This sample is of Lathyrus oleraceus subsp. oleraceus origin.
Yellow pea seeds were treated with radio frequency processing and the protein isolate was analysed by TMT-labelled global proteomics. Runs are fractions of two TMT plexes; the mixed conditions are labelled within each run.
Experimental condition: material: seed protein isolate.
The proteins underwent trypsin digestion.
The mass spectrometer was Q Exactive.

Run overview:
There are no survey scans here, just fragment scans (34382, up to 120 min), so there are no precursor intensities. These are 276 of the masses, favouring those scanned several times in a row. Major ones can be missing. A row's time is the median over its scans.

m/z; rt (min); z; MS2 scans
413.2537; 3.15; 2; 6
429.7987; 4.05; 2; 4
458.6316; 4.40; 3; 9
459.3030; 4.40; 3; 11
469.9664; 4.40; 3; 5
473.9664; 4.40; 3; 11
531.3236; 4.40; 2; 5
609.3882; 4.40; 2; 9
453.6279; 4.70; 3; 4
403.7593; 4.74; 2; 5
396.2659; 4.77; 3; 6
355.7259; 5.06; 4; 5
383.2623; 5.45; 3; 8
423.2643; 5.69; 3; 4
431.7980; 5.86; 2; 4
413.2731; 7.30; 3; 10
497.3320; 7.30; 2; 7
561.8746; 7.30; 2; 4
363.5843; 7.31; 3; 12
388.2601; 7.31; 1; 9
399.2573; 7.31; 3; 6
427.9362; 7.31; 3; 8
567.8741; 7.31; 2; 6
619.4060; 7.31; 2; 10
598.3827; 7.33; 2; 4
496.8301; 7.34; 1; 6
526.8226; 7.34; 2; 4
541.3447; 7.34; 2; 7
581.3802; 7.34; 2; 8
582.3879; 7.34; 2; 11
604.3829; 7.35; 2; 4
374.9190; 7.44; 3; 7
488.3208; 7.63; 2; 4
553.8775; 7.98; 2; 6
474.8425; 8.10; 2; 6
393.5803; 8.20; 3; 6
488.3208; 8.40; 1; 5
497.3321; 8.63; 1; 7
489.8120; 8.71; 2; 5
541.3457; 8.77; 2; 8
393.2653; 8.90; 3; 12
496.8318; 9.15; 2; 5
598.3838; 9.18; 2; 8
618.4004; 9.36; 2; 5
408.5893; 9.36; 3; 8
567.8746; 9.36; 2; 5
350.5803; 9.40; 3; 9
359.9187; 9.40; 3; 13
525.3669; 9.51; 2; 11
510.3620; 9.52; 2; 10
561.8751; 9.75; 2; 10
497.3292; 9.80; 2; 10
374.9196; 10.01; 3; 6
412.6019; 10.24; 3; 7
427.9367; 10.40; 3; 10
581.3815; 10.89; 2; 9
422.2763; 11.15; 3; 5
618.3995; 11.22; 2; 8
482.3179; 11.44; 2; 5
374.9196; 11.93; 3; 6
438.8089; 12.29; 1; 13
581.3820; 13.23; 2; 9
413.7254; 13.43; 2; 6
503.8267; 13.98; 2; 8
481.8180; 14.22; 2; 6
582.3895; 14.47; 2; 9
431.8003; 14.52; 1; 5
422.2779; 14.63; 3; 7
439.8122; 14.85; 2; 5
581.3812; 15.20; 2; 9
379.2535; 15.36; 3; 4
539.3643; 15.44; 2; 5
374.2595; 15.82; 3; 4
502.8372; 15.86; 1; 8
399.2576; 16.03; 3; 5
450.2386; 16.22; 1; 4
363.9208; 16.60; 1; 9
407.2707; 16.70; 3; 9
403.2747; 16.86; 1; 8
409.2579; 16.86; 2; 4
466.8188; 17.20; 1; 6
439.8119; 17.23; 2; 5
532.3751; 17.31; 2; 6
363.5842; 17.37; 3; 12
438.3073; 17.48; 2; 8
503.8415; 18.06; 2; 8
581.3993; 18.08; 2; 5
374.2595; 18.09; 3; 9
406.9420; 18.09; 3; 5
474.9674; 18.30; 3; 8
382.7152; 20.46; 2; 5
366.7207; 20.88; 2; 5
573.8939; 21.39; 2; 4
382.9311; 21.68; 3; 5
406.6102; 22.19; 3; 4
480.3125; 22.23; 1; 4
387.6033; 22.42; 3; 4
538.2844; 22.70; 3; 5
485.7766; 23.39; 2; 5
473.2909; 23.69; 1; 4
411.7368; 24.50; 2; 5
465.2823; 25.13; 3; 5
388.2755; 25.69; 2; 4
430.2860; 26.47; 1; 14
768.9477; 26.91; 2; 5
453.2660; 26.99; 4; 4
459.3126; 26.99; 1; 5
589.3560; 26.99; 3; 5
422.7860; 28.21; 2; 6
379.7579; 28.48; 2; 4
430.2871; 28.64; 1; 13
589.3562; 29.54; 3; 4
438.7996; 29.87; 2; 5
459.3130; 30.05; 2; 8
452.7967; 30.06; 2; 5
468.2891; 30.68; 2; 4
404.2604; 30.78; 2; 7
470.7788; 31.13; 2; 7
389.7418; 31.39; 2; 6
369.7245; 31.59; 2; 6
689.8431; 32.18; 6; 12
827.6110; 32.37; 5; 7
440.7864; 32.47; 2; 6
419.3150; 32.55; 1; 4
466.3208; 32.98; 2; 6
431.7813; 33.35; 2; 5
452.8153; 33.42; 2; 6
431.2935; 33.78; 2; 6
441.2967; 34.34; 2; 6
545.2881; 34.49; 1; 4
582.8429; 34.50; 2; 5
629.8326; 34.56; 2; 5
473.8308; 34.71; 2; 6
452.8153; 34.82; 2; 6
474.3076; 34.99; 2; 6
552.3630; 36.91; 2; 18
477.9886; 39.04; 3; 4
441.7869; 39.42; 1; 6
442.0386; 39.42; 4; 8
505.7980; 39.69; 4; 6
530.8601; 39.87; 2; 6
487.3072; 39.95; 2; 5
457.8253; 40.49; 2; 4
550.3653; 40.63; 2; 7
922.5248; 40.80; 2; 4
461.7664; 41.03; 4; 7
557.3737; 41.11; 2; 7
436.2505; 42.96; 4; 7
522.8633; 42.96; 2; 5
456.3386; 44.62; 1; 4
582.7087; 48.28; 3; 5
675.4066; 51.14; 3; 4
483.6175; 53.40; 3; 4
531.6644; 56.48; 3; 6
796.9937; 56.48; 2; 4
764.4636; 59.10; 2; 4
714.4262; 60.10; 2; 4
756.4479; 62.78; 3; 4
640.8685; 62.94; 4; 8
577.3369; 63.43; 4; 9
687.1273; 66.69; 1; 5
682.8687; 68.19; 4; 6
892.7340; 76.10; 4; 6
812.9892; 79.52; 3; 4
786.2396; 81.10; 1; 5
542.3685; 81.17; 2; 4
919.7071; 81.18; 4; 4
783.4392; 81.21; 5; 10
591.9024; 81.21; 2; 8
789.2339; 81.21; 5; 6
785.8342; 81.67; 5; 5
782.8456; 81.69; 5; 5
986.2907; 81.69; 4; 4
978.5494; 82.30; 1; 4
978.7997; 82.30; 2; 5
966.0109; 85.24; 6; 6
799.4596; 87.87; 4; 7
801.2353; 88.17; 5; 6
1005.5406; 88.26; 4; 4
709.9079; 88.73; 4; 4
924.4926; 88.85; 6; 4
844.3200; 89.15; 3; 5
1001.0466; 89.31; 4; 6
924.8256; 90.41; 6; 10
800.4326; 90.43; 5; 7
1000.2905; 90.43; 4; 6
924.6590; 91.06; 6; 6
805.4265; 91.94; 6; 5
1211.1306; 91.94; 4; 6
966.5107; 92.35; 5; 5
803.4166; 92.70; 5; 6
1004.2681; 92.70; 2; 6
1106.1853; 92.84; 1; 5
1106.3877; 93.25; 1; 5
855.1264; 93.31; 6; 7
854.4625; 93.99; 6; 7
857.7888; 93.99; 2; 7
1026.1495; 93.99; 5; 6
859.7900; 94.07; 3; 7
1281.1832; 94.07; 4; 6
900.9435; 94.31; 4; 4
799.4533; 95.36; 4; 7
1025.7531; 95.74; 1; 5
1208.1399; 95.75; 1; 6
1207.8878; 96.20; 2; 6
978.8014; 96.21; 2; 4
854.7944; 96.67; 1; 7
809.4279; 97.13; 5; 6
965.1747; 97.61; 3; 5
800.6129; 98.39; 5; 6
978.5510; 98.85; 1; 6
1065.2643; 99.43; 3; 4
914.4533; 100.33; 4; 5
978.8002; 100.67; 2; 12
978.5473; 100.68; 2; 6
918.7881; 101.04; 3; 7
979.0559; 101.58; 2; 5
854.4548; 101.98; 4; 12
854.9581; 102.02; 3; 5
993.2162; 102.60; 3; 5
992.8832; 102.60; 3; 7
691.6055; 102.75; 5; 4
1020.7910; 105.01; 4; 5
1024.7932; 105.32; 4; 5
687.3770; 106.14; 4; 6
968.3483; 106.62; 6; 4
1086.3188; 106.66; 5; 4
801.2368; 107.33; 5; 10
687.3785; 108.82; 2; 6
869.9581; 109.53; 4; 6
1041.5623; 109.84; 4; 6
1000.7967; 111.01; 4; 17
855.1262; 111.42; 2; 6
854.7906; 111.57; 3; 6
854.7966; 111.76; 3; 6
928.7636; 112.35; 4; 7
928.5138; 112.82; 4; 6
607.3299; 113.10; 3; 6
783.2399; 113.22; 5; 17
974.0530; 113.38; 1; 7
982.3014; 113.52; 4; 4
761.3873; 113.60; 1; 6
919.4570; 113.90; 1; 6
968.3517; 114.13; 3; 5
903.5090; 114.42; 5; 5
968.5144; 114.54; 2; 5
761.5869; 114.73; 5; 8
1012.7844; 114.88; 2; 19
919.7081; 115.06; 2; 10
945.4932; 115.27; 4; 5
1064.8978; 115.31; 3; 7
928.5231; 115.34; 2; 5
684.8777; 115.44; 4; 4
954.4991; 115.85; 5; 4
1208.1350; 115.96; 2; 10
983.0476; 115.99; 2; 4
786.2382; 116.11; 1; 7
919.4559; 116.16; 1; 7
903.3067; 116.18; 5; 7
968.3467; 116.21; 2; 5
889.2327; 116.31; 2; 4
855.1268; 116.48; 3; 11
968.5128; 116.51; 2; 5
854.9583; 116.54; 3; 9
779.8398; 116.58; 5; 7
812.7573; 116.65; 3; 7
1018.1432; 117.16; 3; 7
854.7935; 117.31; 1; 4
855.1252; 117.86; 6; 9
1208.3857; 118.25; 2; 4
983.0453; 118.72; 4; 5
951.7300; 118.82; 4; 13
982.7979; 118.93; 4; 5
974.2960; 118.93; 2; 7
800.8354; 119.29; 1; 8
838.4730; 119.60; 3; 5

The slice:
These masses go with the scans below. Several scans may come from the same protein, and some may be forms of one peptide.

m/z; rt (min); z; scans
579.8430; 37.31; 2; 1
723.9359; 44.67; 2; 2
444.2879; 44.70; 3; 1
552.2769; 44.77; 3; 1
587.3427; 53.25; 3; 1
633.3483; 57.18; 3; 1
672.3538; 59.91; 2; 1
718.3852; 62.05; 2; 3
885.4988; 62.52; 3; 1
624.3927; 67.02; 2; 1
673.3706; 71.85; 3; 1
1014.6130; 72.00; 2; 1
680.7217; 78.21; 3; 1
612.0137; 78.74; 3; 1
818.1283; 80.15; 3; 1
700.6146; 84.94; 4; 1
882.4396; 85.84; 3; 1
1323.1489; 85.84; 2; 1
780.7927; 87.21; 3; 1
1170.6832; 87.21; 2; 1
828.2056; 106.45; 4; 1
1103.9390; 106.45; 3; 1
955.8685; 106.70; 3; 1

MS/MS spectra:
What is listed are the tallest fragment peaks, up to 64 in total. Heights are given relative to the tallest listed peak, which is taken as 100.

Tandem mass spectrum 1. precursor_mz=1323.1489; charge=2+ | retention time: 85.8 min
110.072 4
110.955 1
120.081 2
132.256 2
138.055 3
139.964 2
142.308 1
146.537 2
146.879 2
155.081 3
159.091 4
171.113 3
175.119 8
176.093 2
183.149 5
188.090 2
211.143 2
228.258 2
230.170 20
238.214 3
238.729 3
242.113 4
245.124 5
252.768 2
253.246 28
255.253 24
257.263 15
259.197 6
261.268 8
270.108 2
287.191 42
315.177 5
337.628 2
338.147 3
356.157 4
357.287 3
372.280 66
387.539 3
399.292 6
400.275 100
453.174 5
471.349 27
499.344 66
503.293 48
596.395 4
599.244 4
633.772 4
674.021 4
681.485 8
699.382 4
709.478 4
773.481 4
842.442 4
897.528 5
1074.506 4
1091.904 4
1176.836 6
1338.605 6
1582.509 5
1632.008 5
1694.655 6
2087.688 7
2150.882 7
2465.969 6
Matched peaks: 175.119 -> y1+ +R; 503.293 -> y5+; 287.191 -> b1+ +[+229.1629]-G; 400.275 -> b2+ +L; 499.344 -> b3+ +V; 596.395 -> b4+ +P; 709.478 -> b5+ +L; 245.124 -> y2-NH3+; 315.177 -> y3-H2O+; 259.197 -> a1+; 372.280 -> a2+; 471.349 -> a3+; 681.485 -> a5+; 155.081 -> PG internal; 171.113 -> GL internal; 183.149 -> PL-CO internal; 211.143 -> PL internal; 242.113 -> PGS internal; 356.157 -> PGSN internal; 599.244 -> PGSNNE internal; 159.091 -> Imm-W; 230.170 -> tag ion
Assignment: [+229.1629]-GLVPLPGSNNESWC[+45.9877]QGLDGLASR
How sure: fairly confident
Other contenders: -

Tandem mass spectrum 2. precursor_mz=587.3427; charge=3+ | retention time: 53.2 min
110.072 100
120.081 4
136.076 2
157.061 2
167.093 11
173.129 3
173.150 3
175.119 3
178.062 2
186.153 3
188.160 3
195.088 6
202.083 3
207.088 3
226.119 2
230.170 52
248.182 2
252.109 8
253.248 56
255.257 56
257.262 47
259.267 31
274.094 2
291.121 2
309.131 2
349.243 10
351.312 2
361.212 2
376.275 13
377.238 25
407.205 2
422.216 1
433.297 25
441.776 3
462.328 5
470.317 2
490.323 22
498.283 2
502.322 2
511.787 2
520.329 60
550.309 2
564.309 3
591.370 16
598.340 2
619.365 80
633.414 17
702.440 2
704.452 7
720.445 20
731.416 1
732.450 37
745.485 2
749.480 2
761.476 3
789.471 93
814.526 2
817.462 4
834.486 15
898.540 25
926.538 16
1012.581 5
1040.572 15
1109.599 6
Matched peaks: 376.275 -> y1+ +K[TMT6plex]; 433.297 -> y2+ +G; 520.329 -> y3+ +S; 633.414 -> y4+ +L; 720.445 -> y5+ +S; 834.486 -> y6+ +N; 377.238 -> b1+ +[TMT6plex]-F; 490.323 -> b2+ +L; 619.365 -> b3+ +E; 732.450 -> b4+ +L; 789.471 -> b5+ +G; 926.538 -> b6+ +H; 1040.572 -> b7+ +N; 564.309 -> b8++ +S; 502.322 -> y3-H2O+; 702.440 -> y5-H2O+; 817.462 -> y6-NH3+; 511.787 -> b7-H2O++; 1109.599 -> b8-H2O+; 349.243 -> a1+; 462.328 -> a2+; 591.370 -> a3+; 704.452 -> a4+; 761.476 -> a5+; 898.540 -> a6+; 1012.581 -> a7+; 167.093 -> GH-CO internal; 195.088 -> GH internal; 202.083 -> NS internal; 252.109 -> HN internal; 309.131 -> GHN internal; 422.216 -> LGHN internal; 110.072 -> Imm-H; 120.081 -> Imm-F; 230.170 -> tag ion
Assignment: [TMT6plex]-FLELGHNSLSGK[TMT6plex]
How sure: confident
Other contenders: -

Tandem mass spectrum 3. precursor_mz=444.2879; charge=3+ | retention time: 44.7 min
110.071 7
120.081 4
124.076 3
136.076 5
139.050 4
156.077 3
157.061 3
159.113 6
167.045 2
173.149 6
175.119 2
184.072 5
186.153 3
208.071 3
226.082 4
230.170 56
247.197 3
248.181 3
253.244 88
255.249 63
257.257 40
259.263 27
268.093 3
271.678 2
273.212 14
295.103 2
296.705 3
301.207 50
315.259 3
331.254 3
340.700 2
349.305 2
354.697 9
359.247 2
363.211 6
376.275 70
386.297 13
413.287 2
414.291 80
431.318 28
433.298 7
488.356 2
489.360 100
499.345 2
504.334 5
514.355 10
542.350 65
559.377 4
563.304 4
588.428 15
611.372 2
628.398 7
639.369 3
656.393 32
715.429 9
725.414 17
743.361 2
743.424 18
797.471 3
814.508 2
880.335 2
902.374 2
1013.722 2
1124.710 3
Matched peaks: 376.275 -> y1+ +K[TMT6plex]; 489.360 -> y2+ +L; 588.428 -> y3+ +V; 301.207 -> b1+ +[TMT6plex]-A; 414.291 -> b2+ +L; 542.350 -> b3+ +Q; 656.393 -> b4+ +N; 743.424 -> b5+ +S; 359.247 -> y1-NH3+; 639.369 -> b4-NH3+; 725.414 -> b5-H2O+; 273.212 -> a1+; 386.297 -> a2+; 514.355 -> a3+; 628.398 -> a4+; 715.429 -> a5+; 230.170 -> tag ion
Assignment: [TMT6plex]-ALQNSVLK[TMT6plex]
How sure: confident
Other contenders: -

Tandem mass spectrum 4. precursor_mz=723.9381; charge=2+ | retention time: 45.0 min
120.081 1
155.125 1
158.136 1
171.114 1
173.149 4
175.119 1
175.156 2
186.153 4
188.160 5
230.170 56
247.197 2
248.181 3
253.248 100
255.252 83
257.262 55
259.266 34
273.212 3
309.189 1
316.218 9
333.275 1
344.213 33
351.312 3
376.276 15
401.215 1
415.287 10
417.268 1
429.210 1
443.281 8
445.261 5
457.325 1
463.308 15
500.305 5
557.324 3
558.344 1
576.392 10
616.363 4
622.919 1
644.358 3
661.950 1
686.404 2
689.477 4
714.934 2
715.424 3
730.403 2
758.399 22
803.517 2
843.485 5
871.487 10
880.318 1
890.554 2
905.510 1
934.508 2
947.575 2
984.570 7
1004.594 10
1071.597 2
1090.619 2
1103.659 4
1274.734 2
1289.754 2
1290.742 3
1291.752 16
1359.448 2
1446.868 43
Matched peaks: 376.276 -> y1+ +K[TMT6plex]; 463.308 -> y2+ +S; 576.392 -> y3+ +L; 689.477 -> y4+ +I; 803.517 -> y5+ +N; 890.554 -> y6+ +S; 947.575 -> y7+ +G; 1004.594 -> y8+ +G; 1103.659 -> y9+ +V; 344.213 -> b1+ +[TMT6plex]-N; 443.281 -> b2+ +V; 500.305 -> b3+ +G; 557.324 -> b4+ +G; 644.358 -> b5+ +S; 758.399 -> b6+ +N; 871.487 -> b7+ +I; 984.570 -> b8+ +L; 1071.597 -> b9+ +S; 316.218 -> a1+; 415.287 -> a2+; 616.363 -> a5+; 730.403 -> a6+; 843.485 -> a7+; 714.934 -> precursor-H2O++; 715.424 -> precursor-NH3++; 1446.868 -> precursor+; 230.170 -> tag ion
Assignment: [TMT6plex]-NVGGSNILSK[TMT6plex]
How sure: confident
Other contenders: -

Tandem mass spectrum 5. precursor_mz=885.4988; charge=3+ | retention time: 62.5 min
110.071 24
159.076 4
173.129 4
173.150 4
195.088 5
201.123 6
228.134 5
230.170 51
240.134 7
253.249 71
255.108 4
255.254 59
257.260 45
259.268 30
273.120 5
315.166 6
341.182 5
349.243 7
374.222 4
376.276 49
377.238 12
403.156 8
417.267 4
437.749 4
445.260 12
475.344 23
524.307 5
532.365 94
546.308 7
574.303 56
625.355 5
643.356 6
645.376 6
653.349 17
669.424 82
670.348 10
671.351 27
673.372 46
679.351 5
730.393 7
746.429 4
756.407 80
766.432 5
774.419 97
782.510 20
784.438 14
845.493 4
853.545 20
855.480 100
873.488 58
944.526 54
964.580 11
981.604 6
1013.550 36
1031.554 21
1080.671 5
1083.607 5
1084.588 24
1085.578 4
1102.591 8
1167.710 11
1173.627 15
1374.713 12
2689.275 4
Matched peaks: 376.276 -> y1+ +K[TMT6plex]; 475.344 -> y2+ +V; 532.365 -> y3+ +G; 669.424 -> y4+ +H; 782.510 -> y5+ +L; 853.545 -> y6+ +A; 981.604 -> y7+ +Q; 1080.671 -> y8+ +V; 1167.710 -> y9+ +S; 374.222 -> b2+ +[TMT6plex]-SG; 445.260 -> b3+ +A; 574.303 -> b4+ +E; 673.372 -> b5+ +V; 774.419 -> b6+ +T; 873.488 -> b7+ +V; 944.526 -> b8+ +A; 1031.554 -> b9+ +S; 1102.591 -> b10+ +A; 1173.627 -> b11+ +A; 1374.713 -> b13+ +NS; 964.580 -> y7-NH3+; 756.407 -> b6-H2O+; 855.480 -> b7-H2O+; 1013.550 -> b9-H2O+; 1084.588 -> b10-H2O+; 417.267 -> a3+; 546.308 -> a4+; 645.376 -> a5+; 746.429 -> a6+; 845.493 -> a7+; 159.076 -> AS internal; 173.129 -> VT-CO internal; 195.088 -> HG internal; 201.123 -> VT internal; 228.134 -> VQ internal; 255.108 -> ANS-H2O internal; 273.120 -> ANS internal; 315.166 -> NSL internal; 110.071 -> Imm-H; 230.170 -> tag ion
Assignment: [TMT6plex]-SGAEVTVASAANSLSVQALHGVK[TMT6plex]
How sure: confident
Other contenders: -

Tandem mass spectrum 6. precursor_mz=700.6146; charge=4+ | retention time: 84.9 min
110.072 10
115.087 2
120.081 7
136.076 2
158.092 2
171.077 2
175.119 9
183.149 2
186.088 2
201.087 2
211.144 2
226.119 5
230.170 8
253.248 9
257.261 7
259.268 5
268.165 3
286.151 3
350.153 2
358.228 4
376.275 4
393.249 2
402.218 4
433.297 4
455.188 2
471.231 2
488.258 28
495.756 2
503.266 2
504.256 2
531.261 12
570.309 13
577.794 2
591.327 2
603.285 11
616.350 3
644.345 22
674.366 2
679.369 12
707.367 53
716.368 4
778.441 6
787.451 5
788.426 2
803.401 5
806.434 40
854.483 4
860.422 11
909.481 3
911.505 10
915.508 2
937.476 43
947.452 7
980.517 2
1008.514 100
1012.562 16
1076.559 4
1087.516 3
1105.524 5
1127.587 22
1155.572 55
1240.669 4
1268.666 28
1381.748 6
Matched peaks: 175.119 -> y1+ +R; 488.258 -> y4+ +GQQ; 603.285 -> y5+ +D; 716.368 -> y6+ +L; 803.401 -> y7+ +S; 860.422 -> y8+ +G; 947.452 -> y9+ +S; 1105.524 -> y11+ +GT; 358.228 -> b1+ +[TMT6plex]-Q; 570.309 -> b3+ +PD; 707.367 -> b4+ +H; 806.434 -> b5+ +V; 937.476 -> b6+ +M; 1008.514 -> b7+ +A; 1155.572 -> b8+ +F; 1268.666 -> b9+ +L; 1381.748 -> b10+ +L; 158.092 -> y1-NH3+; 286.151 -> y2-NH3+; 471.231 -> y4-NH3+; 1087.516 -> y11-H2O+; 788.426 -> b5-H2O+; 495.756 -> b7-H2O++; 679.369 -> a4+; 778.441 -> a5+; 909.481 -> a6+; 980.517 -> a7+; 1127.587 -> a8+; 1240.669 -> a9+; 186.088 -> GQ internal; 201.087 -> AE internal; 350.153 -> MAF internal; 110.072 -> Imm-H; 120.081 -> Imm-F; 230.170 -> tag ion
Assignment: [TMT6plex]-QPDHVMAFLLAELGTSGSLDGQQR
How sure: confident
Other contenders: -

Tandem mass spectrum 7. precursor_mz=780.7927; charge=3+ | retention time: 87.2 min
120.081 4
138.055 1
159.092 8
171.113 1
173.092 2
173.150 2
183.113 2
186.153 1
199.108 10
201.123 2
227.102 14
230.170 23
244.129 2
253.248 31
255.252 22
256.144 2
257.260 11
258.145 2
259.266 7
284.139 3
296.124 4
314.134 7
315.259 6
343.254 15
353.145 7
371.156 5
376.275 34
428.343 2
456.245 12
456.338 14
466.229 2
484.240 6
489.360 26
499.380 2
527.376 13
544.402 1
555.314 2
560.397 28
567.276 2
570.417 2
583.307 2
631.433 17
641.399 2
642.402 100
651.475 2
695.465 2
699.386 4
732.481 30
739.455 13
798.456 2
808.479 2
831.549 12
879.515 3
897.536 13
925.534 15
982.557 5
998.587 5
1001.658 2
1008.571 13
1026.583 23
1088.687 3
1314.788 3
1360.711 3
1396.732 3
Matched peaks: 376.275 -> y1+ +K[TMT6plex]; 489.360 -> y2+ +L; 560.397 -> y3+ +A; 631.433 -> y4+ +A; 732.481 -> y5+ +T; 831.549 -> y6+ +V; 1001.658 -> y8+ +GL; 1088.687 -> y9+ +S; 1314.788 -> y11+ +PE; 343.254 -> b1+ +[TMT6plex]-L; 456.338 -> b2+ +L; 527.376 -> b3+ +A; 642.402 -> b4+ +D; 739.455 -> b5+ +P; 925.534 -> b6+ +W; 1026.583 -> b7+ +T; 1396.732 -> b11+; 1008.571 -> b7-H2O+; 315.259 -> a1+; 428.343 -> a2+; 499.380 -> a3+; 897.536 -> a6+; 998.587 -> a7+; 171.113 -> GL internal; 173.092 -> TA internal; 183.113 -> VT-H2O internal; 199.108 -> TP internal; 201.123 -> VT internal; 227.102 -> PE internal; 244.129 -> TAA internal; 256.144 -> PW-CO internal; 258.145 -> SGL internal; 284.139 -> PW internal; 296.124 -> PES-H2O internal; 314.134 -> PES internal; 371.156 -> PESG internal; 484.240 -> PESGL internal; 583.307 -> PESGLV internal; 159.092 -> Imm-W; 230.170 -> tag ion
Assignment: [TMT6plex]-LLADPWTPESGLVTAALK[TMT6plex]
How sure: confident
Other contenders: -

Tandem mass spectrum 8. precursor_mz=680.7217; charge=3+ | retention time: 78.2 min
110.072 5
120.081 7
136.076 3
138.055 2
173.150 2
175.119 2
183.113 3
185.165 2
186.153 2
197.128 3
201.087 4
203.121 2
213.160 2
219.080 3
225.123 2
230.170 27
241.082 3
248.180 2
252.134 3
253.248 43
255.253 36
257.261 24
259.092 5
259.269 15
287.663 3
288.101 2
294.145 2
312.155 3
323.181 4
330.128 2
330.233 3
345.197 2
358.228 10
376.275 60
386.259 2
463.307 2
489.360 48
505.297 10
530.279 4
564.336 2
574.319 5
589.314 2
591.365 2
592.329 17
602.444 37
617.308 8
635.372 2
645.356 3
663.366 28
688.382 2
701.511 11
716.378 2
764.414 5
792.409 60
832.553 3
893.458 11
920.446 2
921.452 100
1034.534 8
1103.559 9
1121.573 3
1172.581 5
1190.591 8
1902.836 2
Matched peaks: 376.275 -> y1+ +K[TMT6plex]; 489.360 -> y2+ +I; 602.444 -> y3+ +L; 701.511 -> y4+ +V; 832.553 -> y5+ +M; 358.228 -> b1+ +[TMT6plex]-Q; 505.297 -> b2+ +F; 592.329 -> b3+ +S; 663.366 -> b4+ +A; 792.409 -> b5+ +E; 921.452 -> b6+ +E; 1034.534 -> b7+ +I; 1121.573 -> b8+ +S; 574.319 -> b3-H2O+; 645.356 -> b4-H2O+; 1103.559 -> b8-H2O+; 1190.591 -> b9-H2O+; 330.233 -> a1+; 564.336 -> a3+; 635.372 -> a4+; 764.414 -> a5+; 893.458 -> a6+; 185.165 -> VL-CO internal; 201.087 -> AE internal; 213.160 -> VL internal; 219.080 -> SM internal; 241.082 -> EE-H2O internal; 259.092 -> EE internal; 330.128 -> AEE internal; 120.081 -> Imm-F; 230.170 -> tag ion
Assignment: [TMT6plex]-QFSAEEISSMVLIK[TMT6plex]
How sure: confident
Other contenders: -

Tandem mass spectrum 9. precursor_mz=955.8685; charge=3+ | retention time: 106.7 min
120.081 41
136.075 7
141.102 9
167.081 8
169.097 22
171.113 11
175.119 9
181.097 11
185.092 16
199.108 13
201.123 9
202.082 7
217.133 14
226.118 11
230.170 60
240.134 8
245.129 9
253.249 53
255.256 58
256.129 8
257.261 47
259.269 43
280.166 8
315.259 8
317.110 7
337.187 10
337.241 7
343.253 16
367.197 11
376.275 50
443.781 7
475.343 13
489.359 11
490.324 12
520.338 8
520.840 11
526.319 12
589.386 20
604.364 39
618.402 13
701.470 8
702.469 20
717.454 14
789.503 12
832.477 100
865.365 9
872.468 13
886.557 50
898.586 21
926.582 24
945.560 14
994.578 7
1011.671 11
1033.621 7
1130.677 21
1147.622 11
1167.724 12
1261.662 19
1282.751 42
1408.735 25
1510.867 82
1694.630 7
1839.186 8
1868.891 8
Matched peaks: 376.275 -> y1+ +K[TMT6plex]; 475.343 -> y2+ +V; 589.386 -> y3+ +N; 702.469 -> y4+ +L; 789.503 -> y5+ +S; 886.557 -> y6+ +P; 443.781 -> y6++; 1033.621 -> y7+ +F; 1130.677 -> y8+ +P; 343.253 -> b1+ +[TMT6plex]-I; 490.324 -> b2+ +F; 604.364 -> b3+ +N; 717.454 -> b4+ +L; 832.477 -> b5+ +D; 945.560 -> b6+ +L; 1147.622 -> b8+ +SD; 1261.662 -> b9+ +N; 1408.735 -> b10+ +F; 315.259 -> a1+; 317.110 -> SDN internal; 120.081 -> Imm-F; 230.170 -> tag ion
Assignment: [TMT6plex]-IFNLDLSDNFLVDPFPSLNVK[TMT6plex]
How sure: confident
Other contenders: -
Probably mixed in: [TMT6plex]-K[TMT6plex]NPQLQDLDIFVNYVEIK[TMT6plex] (3+), giving 489.359 -> y2+; 618.402 -> y3+; 701.470 -> b2+; 926.582 -> b4+; 994.578 -> y6+; 1167.724 -> b6+; 1282.751 -> b7+; 1510.867 -> b9+

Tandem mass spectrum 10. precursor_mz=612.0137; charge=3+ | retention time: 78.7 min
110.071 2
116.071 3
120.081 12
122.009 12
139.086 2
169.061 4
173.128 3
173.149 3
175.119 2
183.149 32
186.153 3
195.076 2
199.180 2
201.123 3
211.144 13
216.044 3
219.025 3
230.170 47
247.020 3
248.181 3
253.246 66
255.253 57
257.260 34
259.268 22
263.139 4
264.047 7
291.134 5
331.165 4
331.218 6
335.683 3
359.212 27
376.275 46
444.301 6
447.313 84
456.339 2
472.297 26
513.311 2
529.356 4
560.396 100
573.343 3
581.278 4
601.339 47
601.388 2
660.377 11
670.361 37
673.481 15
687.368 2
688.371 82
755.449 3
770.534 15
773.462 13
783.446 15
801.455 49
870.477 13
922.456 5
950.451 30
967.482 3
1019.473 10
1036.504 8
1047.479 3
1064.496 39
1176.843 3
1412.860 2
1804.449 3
Matched peaks: 376.275 -> y1+ +K[+229.1629]; 447.313 -> y2+ +A; 560.396 -> y3+ +I; 673.481 -> y4+ +I; 770.534 -> y5+ +P; 359.212 -> b1+ +[+229.1629]-E; 472.297 -> b2+ +L; 601.339 -> b3+ +E; 688.371 -> b4+ +S; 801.455 -> b5+ +L; 950.451 -> b6+ +C[+45.9877]; 1064.496 -> b7+ +N; 670.361 -> b4-H2O+; 783.446 -> b5-H2O+; 331.218 -> a1+; 444.301 -> a2+; 573.343 -> a3+; 660.377 -> a4+; 773.462 -> a5+; 922.456 -> a6+; 1036.504 -> a7+; 173.128 -> SL-CO internal; 183.149 -> PI-CO internal; 201.123 -> SL internal; 211.144 -> PI internal; 264.047 -> C[+45.9877]N internal; 230.170 -> tag ion
Assignment: [+229.1629]-ELESLC[+45.9877]NPIIAK[+229.1629]
How sure: fairly confident
Other contenders: -

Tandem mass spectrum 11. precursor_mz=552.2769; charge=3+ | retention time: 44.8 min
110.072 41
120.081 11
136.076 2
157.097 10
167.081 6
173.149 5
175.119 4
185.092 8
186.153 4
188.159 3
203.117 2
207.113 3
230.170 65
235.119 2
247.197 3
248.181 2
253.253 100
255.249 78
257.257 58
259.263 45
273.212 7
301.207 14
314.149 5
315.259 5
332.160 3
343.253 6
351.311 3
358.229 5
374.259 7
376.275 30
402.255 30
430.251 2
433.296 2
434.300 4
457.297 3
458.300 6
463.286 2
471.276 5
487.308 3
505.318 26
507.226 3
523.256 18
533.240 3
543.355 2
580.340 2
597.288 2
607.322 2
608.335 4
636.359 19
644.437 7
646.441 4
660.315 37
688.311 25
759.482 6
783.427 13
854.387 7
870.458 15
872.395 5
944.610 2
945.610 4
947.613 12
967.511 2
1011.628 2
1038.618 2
Matched peaks: 376.275 -> y1+ +K[+229.1629]; 505.318 -> y2+ +E; 636.359 -> y3+ +M; 783.427 -> y4+ +F; 870.458 -> y5+ +S; 967.511 -> y6+ +P; 301.207 -> b1+ +[+229.1629]-A; 402.255 -> b2+ +T; 688.311 -> b4+ +C[+45.9877]H; 872.395 -> b6+ +PS; 487.308 -> y2-H2O+; 533.240 -> b3-H2O+; 854.387 -> b6-H2O+; 273.212 -> a1+; 374.259 -> a2+; 523.256 -> a3+; 660.315 -> a4+; 314.149 -> PSF-H2O internal; 332.160 -> PSF internal; 110.072 -> Imm-H; 120.081 -> Imm-F; 230.170 -> tag ion
Assignment: [+229.1629]-ATC[+45.9877]HPSFMEK[+229.1629]
How sure: fairly confident
Other contenders: -

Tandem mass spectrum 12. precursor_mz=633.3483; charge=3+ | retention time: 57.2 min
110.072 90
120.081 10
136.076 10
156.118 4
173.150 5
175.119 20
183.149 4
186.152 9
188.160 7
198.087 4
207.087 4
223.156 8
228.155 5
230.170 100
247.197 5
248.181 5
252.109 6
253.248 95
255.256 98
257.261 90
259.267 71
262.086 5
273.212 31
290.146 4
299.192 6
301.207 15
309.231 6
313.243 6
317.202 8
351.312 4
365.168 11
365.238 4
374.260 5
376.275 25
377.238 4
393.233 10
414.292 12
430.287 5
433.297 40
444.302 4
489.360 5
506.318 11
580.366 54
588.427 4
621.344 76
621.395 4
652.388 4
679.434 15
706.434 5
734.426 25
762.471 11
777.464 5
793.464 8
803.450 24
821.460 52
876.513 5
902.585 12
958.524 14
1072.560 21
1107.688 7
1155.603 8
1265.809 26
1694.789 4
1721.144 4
Matched peaks: 376.275 -> y1+ +K[TMT6plex]; 433.297 -> y2+ +G; 580.366 -> y3+ +F; 679.434 -> y4+ +V; 393.233 -> b1+ +[TMT6plex]-Y; 506.318 -> b2+ +L; 621.344 -> b3+ +D; 734.426 -> b4+ +L; 821.460 -> b5+ +S; 958.524 -> b6+ +H; 1072.560 -> b7+ +N; 762.471 -> y5-CH4SO+; 876.513 -> y6-CH4SO+; 803.450 -> b5-H2O+; 1155.603 -> b8-CH4SO+; 365.238 -> a1+; 706.434 -> a4+; 793.464 -> a5+; 110.072 -> Imm-H; 120.081 -> Imm-F; 136.076 -> Imm-Y; 230.170 -> tag ion
Assignment: [TMT6plex]-YLDLSHNM[Oxidation]VFGK[TMT6plex]
How sure: confident
Other contenders: -

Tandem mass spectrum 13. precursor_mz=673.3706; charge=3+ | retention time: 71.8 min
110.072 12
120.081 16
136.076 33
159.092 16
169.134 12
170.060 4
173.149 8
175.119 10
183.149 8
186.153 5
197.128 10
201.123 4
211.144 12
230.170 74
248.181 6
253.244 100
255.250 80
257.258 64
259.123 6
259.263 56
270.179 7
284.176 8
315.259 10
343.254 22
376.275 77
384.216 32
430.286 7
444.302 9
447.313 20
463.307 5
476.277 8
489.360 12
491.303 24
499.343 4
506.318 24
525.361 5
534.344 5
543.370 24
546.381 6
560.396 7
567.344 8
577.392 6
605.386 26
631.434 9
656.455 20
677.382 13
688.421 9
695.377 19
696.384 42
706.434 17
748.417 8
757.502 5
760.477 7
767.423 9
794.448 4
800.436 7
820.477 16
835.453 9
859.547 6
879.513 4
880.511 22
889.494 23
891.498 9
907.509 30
Matched peaks: 376.275 -> y1+ +K[TMT6plex]; 491.303 -> y2+ +D; 677.382 -> y3+ +W; 748.417 -> y4+ +A; 835.453 -> y5+ +S; 343.254 -> b1+ +[TMT6plex]-L; 506.318 -> b2+ +Y; 605.386 -> b3+ +V; 706.434 -> b4+ +T; 820.477 -> b5+ +N; 907.509 -> b6+ +S; 688.421 -> b4-H2O+; 889.494 -> b6-H2O+; 315.259 -> a1+; 577.392 -> a3+; 879.513 -> a6+; 136.076 -> Imm-Y; 159.092 -> Imm-W; 230.170 -> tag ion
Assignment: [TMT6plex]-LYVTNSLYSAWDK[TMT6plex]
How sure: confident
Other contenders: -

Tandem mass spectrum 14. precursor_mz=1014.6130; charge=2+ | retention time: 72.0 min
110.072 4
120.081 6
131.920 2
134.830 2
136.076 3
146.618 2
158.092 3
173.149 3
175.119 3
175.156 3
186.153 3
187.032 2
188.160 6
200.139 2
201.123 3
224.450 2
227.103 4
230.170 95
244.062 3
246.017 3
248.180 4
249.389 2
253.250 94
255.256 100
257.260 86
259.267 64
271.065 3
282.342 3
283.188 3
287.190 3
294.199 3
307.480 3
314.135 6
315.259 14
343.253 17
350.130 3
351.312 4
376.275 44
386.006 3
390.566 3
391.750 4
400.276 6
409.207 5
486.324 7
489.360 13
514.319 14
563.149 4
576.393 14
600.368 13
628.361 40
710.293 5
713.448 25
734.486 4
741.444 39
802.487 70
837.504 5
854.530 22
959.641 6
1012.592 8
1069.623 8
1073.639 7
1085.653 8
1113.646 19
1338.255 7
Matched peaks: 376.275 -> y1+ +K[TMT6plex]; 489.360 -> y2+ +I; 576.393 -> y3+ +S; 802.487 -> y5+ +PE; 1073.639 -> y8+ +GTI; 343.253 -> b1+ +[TMT6plex]-L; 400.276 -> b2+ +G; 514.319 -> b3+ +N; 628.361 -> b4+ +N; 741.444 -> b5+ +L; 854.530 -> b6+ +L; 1012.592 -> b8+ +TG; 1113.646 -> b9+ +T; 837.504 -> b6-NH3+; 315.259 -> a1+; 486.324 -> a3+; 600.368 -> a4+; 713.448 -> a5+; 1085.653 -> a9+; 314.135 -> PES internal; 230.170 -> tag ion
Assignment: [TMT6plex]-LGNNLLTGTIPESIK[TMT6plex]
How sure: confident
Other contenders: -

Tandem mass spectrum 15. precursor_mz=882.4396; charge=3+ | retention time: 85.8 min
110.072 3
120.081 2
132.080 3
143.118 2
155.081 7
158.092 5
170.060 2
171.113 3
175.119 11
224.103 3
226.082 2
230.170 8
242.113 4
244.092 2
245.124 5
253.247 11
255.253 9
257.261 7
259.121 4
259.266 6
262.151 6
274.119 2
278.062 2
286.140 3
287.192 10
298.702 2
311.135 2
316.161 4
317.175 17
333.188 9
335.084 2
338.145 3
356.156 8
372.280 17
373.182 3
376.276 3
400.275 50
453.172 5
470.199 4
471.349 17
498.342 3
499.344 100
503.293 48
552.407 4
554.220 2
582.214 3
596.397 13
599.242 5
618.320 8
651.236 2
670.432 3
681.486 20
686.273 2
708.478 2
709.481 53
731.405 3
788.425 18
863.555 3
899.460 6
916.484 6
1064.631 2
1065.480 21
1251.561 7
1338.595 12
Same neutral mass as scan 1, at another charge and at about the same time. Recurring here: scan 1's b1+, b2+, b3+, b4+, b5+, y1+ and y5+.
Matched peaks: 175.119 -> y1+ +R; 262.151 -> y2+ +S; 333.188 -> y3+ +A; 503.293 -> y5+ +GL; 618.320 -> y6+ +D; 731.405 -> y7+ +L; 788.425 -> y8+ +G; 916.484 -> y9+ +Q; 1065.480 -> y10+ +C[+45.9877]; 1251.561 -> y11+ +W; 1338.595 -> y12+ +S; 287.192 -> b1+ +[+229.1629]-G; 400.275 -> b2+ +L; 499.344 -> b3+ +V; 596.397 -> b4+ +P; 709.481 -> b5+ +L; 863.555 -> b7+ +PG; 1064.631 -> b9+ +SN; 158.092 -> y1-NH3+; 245.124 -> y2-NH3+; 316.161 -> y3-NH3+; 899.460 -> y9-NH3+; 372.280 -> a2+; 471.349 -> a3+; 681.486 -> a5+; 143.118 -> GL-CO internal; 155.081 -> PG internal; 171.113 -> GL internal; 224.103 -> PGS-H2O internal; 226.082 -> NE-H2O internal; 242.113 -> PGS internal; 244.092 -> NE internal; 274.119 -> SW internal; 278.062 -> C[+45.9877]Q internal; 286.140 -> GLD internal; 335.084 -> C[+45.9877]QG internal; 356.156 -> PGSN internal; 470.199 -> PGSNN internal; 599.242 -> PGSNNE internal; 230.170 -> tag ion
Assignment: [+229.1629]-GLVPLPGSNNESWC[+45.9877]QGLDGLASR
How sure: fairly confident
Other contenders: -

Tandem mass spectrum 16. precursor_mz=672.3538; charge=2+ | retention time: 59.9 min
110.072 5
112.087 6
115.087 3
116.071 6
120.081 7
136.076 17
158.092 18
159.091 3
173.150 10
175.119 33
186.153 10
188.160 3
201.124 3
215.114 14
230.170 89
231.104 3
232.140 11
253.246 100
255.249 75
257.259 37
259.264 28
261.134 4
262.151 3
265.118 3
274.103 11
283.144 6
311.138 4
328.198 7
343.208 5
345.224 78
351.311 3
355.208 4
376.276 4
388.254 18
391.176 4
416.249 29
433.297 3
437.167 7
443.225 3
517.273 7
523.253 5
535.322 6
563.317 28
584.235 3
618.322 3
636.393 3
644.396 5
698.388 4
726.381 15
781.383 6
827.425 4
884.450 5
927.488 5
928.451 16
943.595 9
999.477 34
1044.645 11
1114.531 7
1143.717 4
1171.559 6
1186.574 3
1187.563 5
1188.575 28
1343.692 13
Matched peaks: 175.119 -> y1+ +R; 232.140 -> y2+ +G; 345.224 -> y3+ +I; 517.273 -> y5+ +GD; 618.322 -> y6+ +T; 781.383 -> y7+ +Y; 928.451 -> y8+ +F; 416.249 -> b1+ +[TMT6plex]-W; 563.317 -> b2+ +F; 726.381 -> b3+ +Y; 827.425 -> b4+ +T; 884.450 -> b5+ +G; 999.477 -> b6+ +D; 158.092 -> y1-NH3+; 215.114 -> y2-NH3+; 328.198 -> y3-NH3+; 443.225 -> y4-NH3+; 388.254 -> a1+; 535.322 -> a2+; 698.388 -> a3+; 1343.692 -> precursor+; 265.118 -> YT internal; 274.103 -> TGD internal; 283.144 -> FY-CO internal; 311.138 -> FY internal; 437.167 -> YTGD internal; 112.087 -> Imm-R-NH3; 120.081 -> Imm-F; 136.076 -> Imm-Y; 159.091 -> Imm-W; 230.170 -> tag ion
Assignment: [TMT6plex]-WFYTGDIGR
How sure: confident
Other contenders: -

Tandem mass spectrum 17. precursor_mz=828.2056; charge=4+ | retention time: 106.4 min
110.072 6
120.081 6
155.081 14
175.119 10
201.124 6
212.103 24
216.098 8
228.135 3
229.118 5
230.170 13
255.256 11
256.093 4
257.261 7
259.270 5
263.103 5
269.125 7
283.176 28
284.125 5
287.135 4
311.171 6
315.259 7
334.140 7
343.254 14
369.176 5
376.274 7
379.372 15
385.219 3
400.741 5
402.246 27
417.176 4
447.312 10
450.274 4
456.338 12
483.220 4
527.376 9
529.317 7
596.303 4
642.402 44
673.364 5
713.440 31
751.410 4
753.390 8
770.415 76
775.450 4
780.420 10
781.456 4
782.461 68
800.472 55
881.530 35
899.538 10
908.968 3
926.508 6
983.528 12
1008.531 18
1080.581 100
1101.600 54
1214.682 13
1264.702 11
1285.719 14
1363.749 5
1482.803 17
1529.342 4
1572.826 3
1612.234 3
Matched peaks: 175.119 -> y1+ +R; 402.246 -> y3+ +NL; 673.364 -> y6+ +GVD; 770.415 -> y7+ +P; 926.508 -> y9+ +GV; 983.528 -> y10+ +G; 1080.581 -> y11+ +P; 1264.702 -> y13+ +AL; 343.254 -> b1+ +[TMT6plex]-I; 456.338 -> b2+ +I; 527.376 -> b3+ +A; 642.402 -> b4+ +D; 713.440 -> b5+ +A; 800.472 -> b6+ +S; 899.538 -> b7+ +V; 1101.600 -> b9+ +SD; 1214.682 -> b10+ +I; 1285.719 -> b11+ +A; 385.219 -> y3-NH3+; 753.390 -> y7-NH3+; 782.461 -> b6-H2O+; 881.530 -> b7-H2O+; 1482.803 -> b13-H2O+; 315.259 -> a1+; 155.081 -> PG internal; 201.124 -> DI-CO internal; 212.103 -> PGG internal; 216.098 -> NT internal; 228.135 -> NL internal; 229.118 -> DI internal; 263.103 -> FD internal; 269.125 -> ANT-H2O internal; 287.135 -> ANT internal; 311.171 -> PGGV internal; 334.140 -> AFD internal; 369.176 -> PGVD internal; 483.220 -> PGVDN internal; 596.303 -> PGVDNL internal; 120.081 -> Imm-F; 230.170 -> tag ion
Assignment: [TMT6plex]-IIADASVSDIANTAFDLVALPGGVPGVDNLR
How sure: confident
Other contenders: -

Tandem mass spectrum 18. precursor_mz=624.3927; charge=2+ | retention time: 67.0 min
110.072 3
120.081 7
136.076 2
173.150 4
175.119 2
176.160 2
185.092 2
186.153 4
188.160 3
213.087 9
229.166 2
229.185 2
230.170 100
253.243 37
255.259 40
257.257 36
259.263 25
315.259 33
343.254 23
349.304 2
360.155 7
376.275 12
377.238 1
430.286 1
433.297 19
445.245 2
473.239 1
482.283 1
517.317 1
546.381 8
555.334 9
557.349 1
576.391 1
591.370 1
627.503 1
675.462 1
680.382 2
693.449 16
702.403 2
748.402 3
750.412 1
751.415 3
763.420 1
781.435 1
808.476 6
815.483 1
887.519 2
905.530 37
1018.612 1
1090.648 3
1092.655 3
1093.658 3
Matched peaks: 376.275 -> y1+ +K[TMT6plex]; 433.297 -> y2+ +G; 546.381 -> y3+ +L; 693.449 -> y4+ +F; 808.476 -> y5+ +D; 905.530 -> y6+ +P; 343.254 -> b1+ +[TMT6plex]-I; 555.334 -> b3+ +PD; 702.403 -> b4+ +F; 815.483 -> b5+ +L; 887.519 -> y6-H2O+; 315.259 -> a1+; 360.155 -> PDF internal; 473.239 -> PDFL internal; 120.081 -> Imm-F; 230.170 -> tag ion
Assignment: [TMT6plex]-IPDFLGK[TMT6plex]
How sure: confident
Other contenders: -

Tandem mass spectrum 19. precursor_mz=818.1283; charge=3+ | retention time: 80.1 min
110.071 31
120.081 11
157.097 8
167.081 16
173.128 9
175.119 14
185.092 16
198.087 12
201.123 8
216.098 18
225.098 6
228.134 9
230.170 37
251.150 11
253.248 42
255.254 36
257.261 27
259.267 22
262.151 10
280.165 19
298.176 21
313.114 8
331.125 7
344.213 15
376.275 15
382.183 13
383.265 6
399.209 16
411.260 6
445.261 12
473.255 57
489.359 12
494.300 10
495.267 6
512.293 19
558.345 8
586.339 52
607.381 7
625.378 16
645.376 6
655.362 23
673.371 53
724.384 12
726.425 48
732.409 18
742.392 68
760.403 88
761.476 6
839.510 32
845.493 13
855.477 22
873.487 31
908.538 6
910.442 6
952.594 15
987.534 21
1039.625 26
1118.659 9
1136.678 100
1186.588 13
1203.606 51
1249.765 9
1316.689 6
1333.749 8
Matched peaks: 175.119 -> y1+ +R; 262.151 -> y2+ +S; 399.209 -> y3+ +H; 512.293 -> y4+ +L; 625.378 -> y5+ +I; 726.425 -> y6+ +T; 839.510 -> y7+ +I; 952.594 -> y8+ +L; 1039.625 -> y9+ +S; 1136.678 -> y10+ +P; 1249.765 -> y11+ +L; 344.213 -> b1+ +[TMT6plex]-N; 473.255 -> b2+ +E; 586.339 -> b3+ +L; 673.371 -> b4+ +S; 760.403 -> b5+ +S; 873.487 -> b6+ +I; 987.534 -> b7+ +N; 1203.606 -> b9+ +TN[Deamidated]; 1316.689 -> b10+ +L; 382.183 -> y3-NH3+; 495.267 -> y4-NH3+; 1118.659 -> y10-H2O+; 655.362 -> b4-H2O+; 742.392 -> b5-H2O+; 855.477 -> b6-H2O+; 1186.588 -> b9-NH3+; 445.261 -> a2+; 558.345 -> a3+; 645.376 -> a4+; 732.409 -> a5+; 845.493 -> a6+; 157.097 -> PS-CO internal; 167.081 -> PS-H2O internal; 173.128 -> LS-CO internal; 185.092 -> PS internal; 198.087 -> NT-H2O internal; 201.123 -> LS internal; 216.098 -> NT internal; 225.098 -> HS internal; 228.134 -> IN internal; 251.150 -> LH internal; 280.165 -> LPS-H2O internal; 298.176 -> LPS internal; 313.114 -> NTN[Deamidated]-H2O internal; 331.125 -> NTN[Deamidated] internal; 411.260 -> LPSL internal; 110.071 -> Imm-H; 230.170 -> tag ion
Assignment: [TMT6plex]-NELSSINTN[Deamidated]LPSLITILHSR
How sure: fairly confident
Other contenders: -

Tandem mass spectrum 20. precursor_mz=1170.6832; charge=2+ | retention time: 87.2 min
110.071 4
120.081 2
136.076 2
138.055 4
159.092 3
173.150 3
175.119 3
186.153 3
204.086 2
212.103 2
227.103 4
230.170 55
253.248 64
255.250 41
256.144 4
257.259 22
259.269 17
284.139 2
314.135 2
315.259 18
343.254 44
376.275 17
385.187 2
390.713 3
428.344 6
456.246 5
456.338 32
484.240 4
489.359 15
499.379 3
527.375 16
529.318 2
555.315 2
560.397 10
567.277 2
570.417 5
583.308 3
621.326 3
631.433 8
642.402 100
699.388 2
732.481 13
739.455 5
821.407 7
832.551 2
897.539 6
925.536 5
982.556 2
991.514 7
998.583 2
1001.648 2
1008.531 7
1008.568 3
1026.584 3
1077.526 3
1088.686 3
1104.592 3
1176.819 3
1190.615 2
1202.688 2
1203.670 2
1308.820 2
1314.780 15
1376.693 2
Same neutral mass as scan 7, in a different charge state and at about the same time. Shared peaks include that scan's y1+, y2+, y3+, y4+, y5+, y8+, y9+ and y11+.
Matched peaks: 376.275 -> y1+ +K[TMT6plex]; 489.359 -> y2+ +L; 560.397 -> y3+ +A; 631.433 -> y4+ +A; 732.481 -> y5+ +T; 1001.648 -> y8+ +GLV; 1088.686 -> y9+ +S; 1314.780 -> y11+ +PE; 343.254 -> b1+ +[TMT6plex]-L; 456.338 -> b2+ +L; 527.375 -> b3+ +A; 642.402 -> b4+ +D; 739.455 -> b5+ +P; 925.536 -> b6+ +W; 1026.584 -> b7+ +T; 1008.568 -> b7-H2O+; 315.259 -> a1+; 428.344 -> a2+; 499.379 -> a3+; 897.539 -> a6+; 998.583 -> a7+; 227.103 -> PE internal; 256.144 -> PW-CO internal; 284.139 -> PW internal; 314.135 -> PES internal; 385.187 -> PWT internal; 484.240 -> PESGL internal; 583.308 -> PESGLV internal; 159.092 -> Imm-W; 230.170 -> tag ion
Assignment: [TMT6plex]-LLADPWTPESGLVTAALK[TMT6plex]
How sure: confident
Other contenders: -

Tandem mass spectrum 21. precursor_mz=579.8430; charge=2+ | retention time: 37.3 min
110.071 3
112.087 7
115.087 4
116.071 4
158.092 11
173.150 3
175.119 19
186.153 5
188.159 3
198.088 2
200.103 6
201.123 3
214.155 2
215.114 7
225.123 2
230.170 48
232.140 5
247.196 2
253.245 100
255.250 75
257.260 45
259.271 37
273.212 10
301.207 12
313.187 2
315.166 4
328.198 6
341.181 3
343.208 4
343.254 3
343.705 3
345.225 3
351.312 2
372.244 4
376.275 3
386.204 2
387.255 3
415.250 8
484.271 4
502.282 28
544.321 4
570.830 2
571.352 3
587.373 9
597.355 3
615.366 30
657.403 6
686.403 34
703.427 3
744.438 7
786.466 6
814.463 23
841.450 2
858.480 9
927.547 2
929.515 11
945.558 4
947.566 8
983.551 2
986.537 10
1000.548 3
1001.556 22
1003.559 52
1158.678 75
Matched peaks: 175.119 -> y1+ +R; 232.140 -> y2+ +G; 345.225 -> y3+ +L; 544.321 -> y5+ +AQ; 657.403 -> y6+ +L; 744.438 -> y7+ +S; 858.480 -> y8+ +N; 301.207 -> b1+ +[TMT6plex]-A; 415.250 -> b2+ +N; 502.282 -> b3+ +S; 615.366 -> b4+ +L; 686.403 -> b5+ +A; 814.463 -> b6+ +Q; 927.547 -> b7+ +L; 158.092 -> y1-NH3+; 215.114 -> y2-NH3+; 328.198 -> y3-NH3+; 841.450 -> y8-NH3+; 484.271 -> b3-H2O+; 597.355 -> b4-H2O+; 273.212 -> a1+; 387.255 -> a2+; 587.373 -> a4+; 786.466 -> a6+; 1158.678 -> precursor+; 313.187 -> LAQ internal; 315.166 -> NSL internal; 386.204 -> NSLA internal; 112.087 -> Imm-R-NH3; 230.170 -> tag ion
Assignment: [TMT6plex]-ANSLAQLGR
How sure: confident
Other contenders: -

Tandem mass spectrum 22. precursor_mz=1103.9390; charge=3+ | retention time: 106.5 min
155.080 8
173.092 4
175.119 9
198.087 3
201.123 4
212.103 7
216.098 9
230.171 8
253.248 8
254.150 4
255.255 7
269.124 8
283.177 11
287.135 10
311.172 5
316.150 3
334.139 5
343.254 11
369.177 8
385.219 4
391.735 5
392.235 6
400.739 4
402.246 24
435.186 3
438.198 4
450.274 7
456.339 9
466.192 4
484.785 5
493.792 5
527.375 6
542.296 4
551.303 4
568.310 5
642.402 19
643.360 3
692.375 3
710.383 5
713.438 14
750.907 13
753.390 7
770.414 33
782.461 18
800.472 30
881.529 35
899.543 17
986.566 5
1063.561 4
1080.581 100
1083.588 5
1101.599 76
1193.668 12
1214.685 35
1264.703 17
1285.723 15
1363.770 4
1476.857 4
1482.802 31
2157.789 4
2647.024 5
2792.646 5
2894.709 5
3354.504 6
The same neutral mass as scan 17, in a different charge state and at about the same time. Recurring here: scan 17's b9+, b10+, b11+, y1+, y3+, y7+, y11+ and y13+.
Matched peaks: 175.119 -> y1+ +R; 402.246 -> y3+ +NL; 770.414 -> y7+; 1080.581 -> y11+; 1193.668 -> y12+ +L; 1264.703 -> y13+ +A; 1363.770 -> y14+ +V; 1476.857 -> y15+ +L; 343.254 -> b1+ +[TMT6plex]-I; 456.339 -> b2+ +I; 527.375 -> b3+ +A; 642.402 -> b4+ +D; 713.438 -> b5+ +A; 800.472 -> b6+ +S; 899.543 -> b7+ +V; 986.566 -> b8+ +S; 1101.599 -> b9+ +D; 1214.685 -> b10+ +I; 1285.723 -> b11+ +A; 385.219 -> y3-NH3+; 753.390 -> y7-NH3+; 1063.561 -> y11-NH3+; 782.461 -> b6-H2O+; 881.529 -> b7-H2O+; 1083.588 -> b9-H2O+; 1482.802 -> b13-H2O+; 155.080 -> PG internal; 173.092 -> TA internal; 198.087 -> NT-H2O internal; 212.103 -> PGG internal; 216.098 -> NT internal; 254.150 -> GVP internal; 269.124 -> ANT-H2O internal; 287.135 -> ANT internal; 311.172 -> PGGV internal; 316.150 -> SDI internal; 334.139 -> AFD internal; 369.177 -> PGVD internal; 435.186 -> TAFD internal; 230.171 -> tag ion
Assignment: [TMT6plex]-IIADASVSDIANTAFDLVALPGGVPGVDNLR
How sure: confident
Other contenders: -

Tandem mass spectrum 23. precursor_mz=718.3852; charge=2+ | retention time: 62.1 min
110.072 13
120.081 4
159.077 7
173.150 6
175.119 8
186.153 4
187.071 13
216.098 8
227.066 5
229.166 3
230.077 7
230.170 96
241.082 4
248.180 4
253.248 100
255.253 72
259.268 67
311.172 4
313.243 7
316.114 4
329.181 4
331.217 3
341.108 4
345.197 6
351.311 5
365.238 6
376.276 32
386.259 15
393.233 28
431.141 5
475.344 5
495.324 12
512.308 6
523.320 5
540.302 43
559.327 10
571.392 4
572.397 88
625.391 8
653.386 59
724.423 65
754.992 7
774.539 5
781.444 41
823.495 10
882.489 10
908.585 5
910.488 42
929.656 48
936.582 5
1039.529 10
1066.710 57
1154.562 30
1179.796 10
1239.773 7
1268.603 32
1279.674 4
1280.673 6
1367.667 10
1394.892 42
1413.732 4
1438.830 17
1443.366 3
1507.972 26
Matched peaks: none
Assignment: not identified

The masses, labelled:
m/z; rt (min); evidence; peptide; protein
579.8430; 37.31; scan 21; [TMT6plex]-ANSLAQLGR; Fructose-bisphosphate aldolase (A0A9D4WGV9)
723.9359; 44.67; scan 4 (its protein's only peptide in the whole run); [TMT6plex]-NVGGSNILSK[TMT6plex]; Phospholipase D (A0A9D4X3I6) (rests on one peptide)
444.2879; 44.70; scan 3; [TMT6plex]-ALQNSVLK[TMT6plex]; Fructose-bisphosphate aldolase (A0A9D4WGV9)
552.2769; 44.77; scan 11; [+229.1629]-ATC[+45.9877]HPSFMEK[+229.1629]; Protein DJ-1 B (A0A9D4X3Y5)
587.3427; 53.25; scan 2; [TMT6plex]-FLELGHNSLSGK[TMT6plex]; Leucine-rich repeat-containing N-terminal plant-type domain-containing protein (A0A9D5AJQ2)
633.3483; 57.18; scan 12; [TMT6plex]-YLDLSHNM[Oxidation]VFGK[TMT6plex]; Leucine-rich repeat-containing N-terminal plant-type domain-containing protein (A0A9D5AJQ2)
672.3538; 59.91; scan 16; [TMT6plex]-WFYTGDIGR; Long chain acyl-CoA synthetase 8 (A0A9D4WRR2)
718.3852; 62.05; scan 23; unknown; -
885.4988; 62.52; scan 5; [TMT6plex]-SGAEVTVASAANSLSVQALHGVK[TMT6plex]; Protein DJ-1 B (A0A9D4X3Y5)
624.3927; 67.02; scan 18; [TMT6plex]-IPDFLGK[TMT6plex]; Leucine-rich repeat-containing N-terminal plant-type domain-containing protein (A0A9D5AJQ2)
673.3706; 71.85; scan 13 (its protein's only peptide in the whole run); [TMT6plex]-LYVTNSLYSAWDK[TMT6plex]; Selenium-binding protein 2 (A0A9D5AFY2) (rests on one peptide)
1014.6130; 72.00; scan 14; [TMT6plex]-LGNNLLTGTIPESIK[TMT6plex]; Leucine-rich repeat-containing N-terminal plant-type domain-containing protein (A0A9D5AJQ2)
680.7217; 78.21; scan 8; [TMT6plex]-QFSAEEISSMVLIK[TMT6plex]; Heat shock cognate 70 kDa protein 2 (A0A9D4Y1I9)
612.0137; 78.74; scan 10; [+229.1629]-ELESLC[+45.9877]NPIIAK[+229.1629]; Heat shock cognate 70 kDa protein 2 (A0A9D4Y1I9)
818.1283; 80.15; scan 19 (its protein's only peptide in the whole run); [TMT6plex]-NELSSINTN[Deamidated]LPSLITILHSR; DUF6817 domain-containing protein (A0A9D5A9B5) (rests on one peptide)
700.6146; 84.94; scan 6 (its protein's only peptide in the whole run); [TMT6plex]-QPDHVMAFLLAELGTSGSLDGQQR; Eukaryotic translation initiation factor 2 subunit beta (A0A9D4WTU4) (rests on one peptide)
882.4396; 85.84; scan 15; [+229.1629]-GLVPLPGSNNESWC[+45.9877]QGLDGLASR; Fructose-bisphosphate aldolase (A0A9D4WGV9)
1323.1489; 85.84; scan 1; [+229.1629]-GLVPLPGSNNESWC[+45.9877]QGLDGLASR; Fructose-bisphosphate aldolase (A0A9D4WGV9)
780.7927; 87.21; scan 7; [TMT6plex]-LLADPWTPESGLVTAALK[TMT6plex]; Long chain acyl-CoA synthetase 8 (A0A9D4WRR2)
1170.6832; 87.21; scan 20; [TMT6plex]-LLADPWTPESGLVTAALK[TMT6plex]; Long chain acyl-CoA synthetase 8 (A0A9D4WRR2)
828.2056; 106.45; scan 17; [TMT6plex]-IIADASVSDIANTAFDLVALPGGVPGVDNLR; Protein DJ-1 B (A0A9D4X3Y5)
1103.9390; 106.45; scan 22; [TMT6plex]-IIADASVSDIANTAFDLVALPGGVPGVDNLR; Protein DJ-1 B (A0A9D4X3Y5)
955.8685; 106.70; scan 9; [TMT6plex]-IFNLDLSDNFLVDPFPSLNVK[TMT6plex]; Leucine-rich repeat-containing N-terminal plant-type domain-containing protein (A0A9D5AJQ2)

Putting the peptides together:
- Scans 1, 3, 15 and 21: 3 peptides of Fructose-bisphosphate aldolase (KIW84_065976, A0A9D4WGV9). These scans cover residues 142-164, 332-339 and 361-369 of its 390 residues.
- Scans 2, 9, 12, 14 and 18: 5 peptides of Leucine-rich repeat-containing N-terminal plant-type domain-containing protein (KIW84_056461, A0A9D5AJQ2). These scans cover residues 195-209, 265-283, 311-331 and 432-443 of its 491 residues.
- Scans 5, 11, 17 and 22: 3 peptides of Protein DJ-1 B (KIW84_056706, A0A9D4X3Y5). These scans cover residues 74-127 and 168-177 of its 437 residues.
- Scans 7, 16 and 20: 2 peptides of Long chain acyl-CoA synthetase 8 (KIW84_053074, A0A9D4WRR2). These scans cover residues 566-574 and 690-707 of its 726 residues.
- Scans 8 and 10: 2 peptides of Heat shock cognate 70 kDa protein 2 (KIW84_035581, A0A9D4Y1I9). These scans cover residues 117-130 and 604-615 of its 647 residues.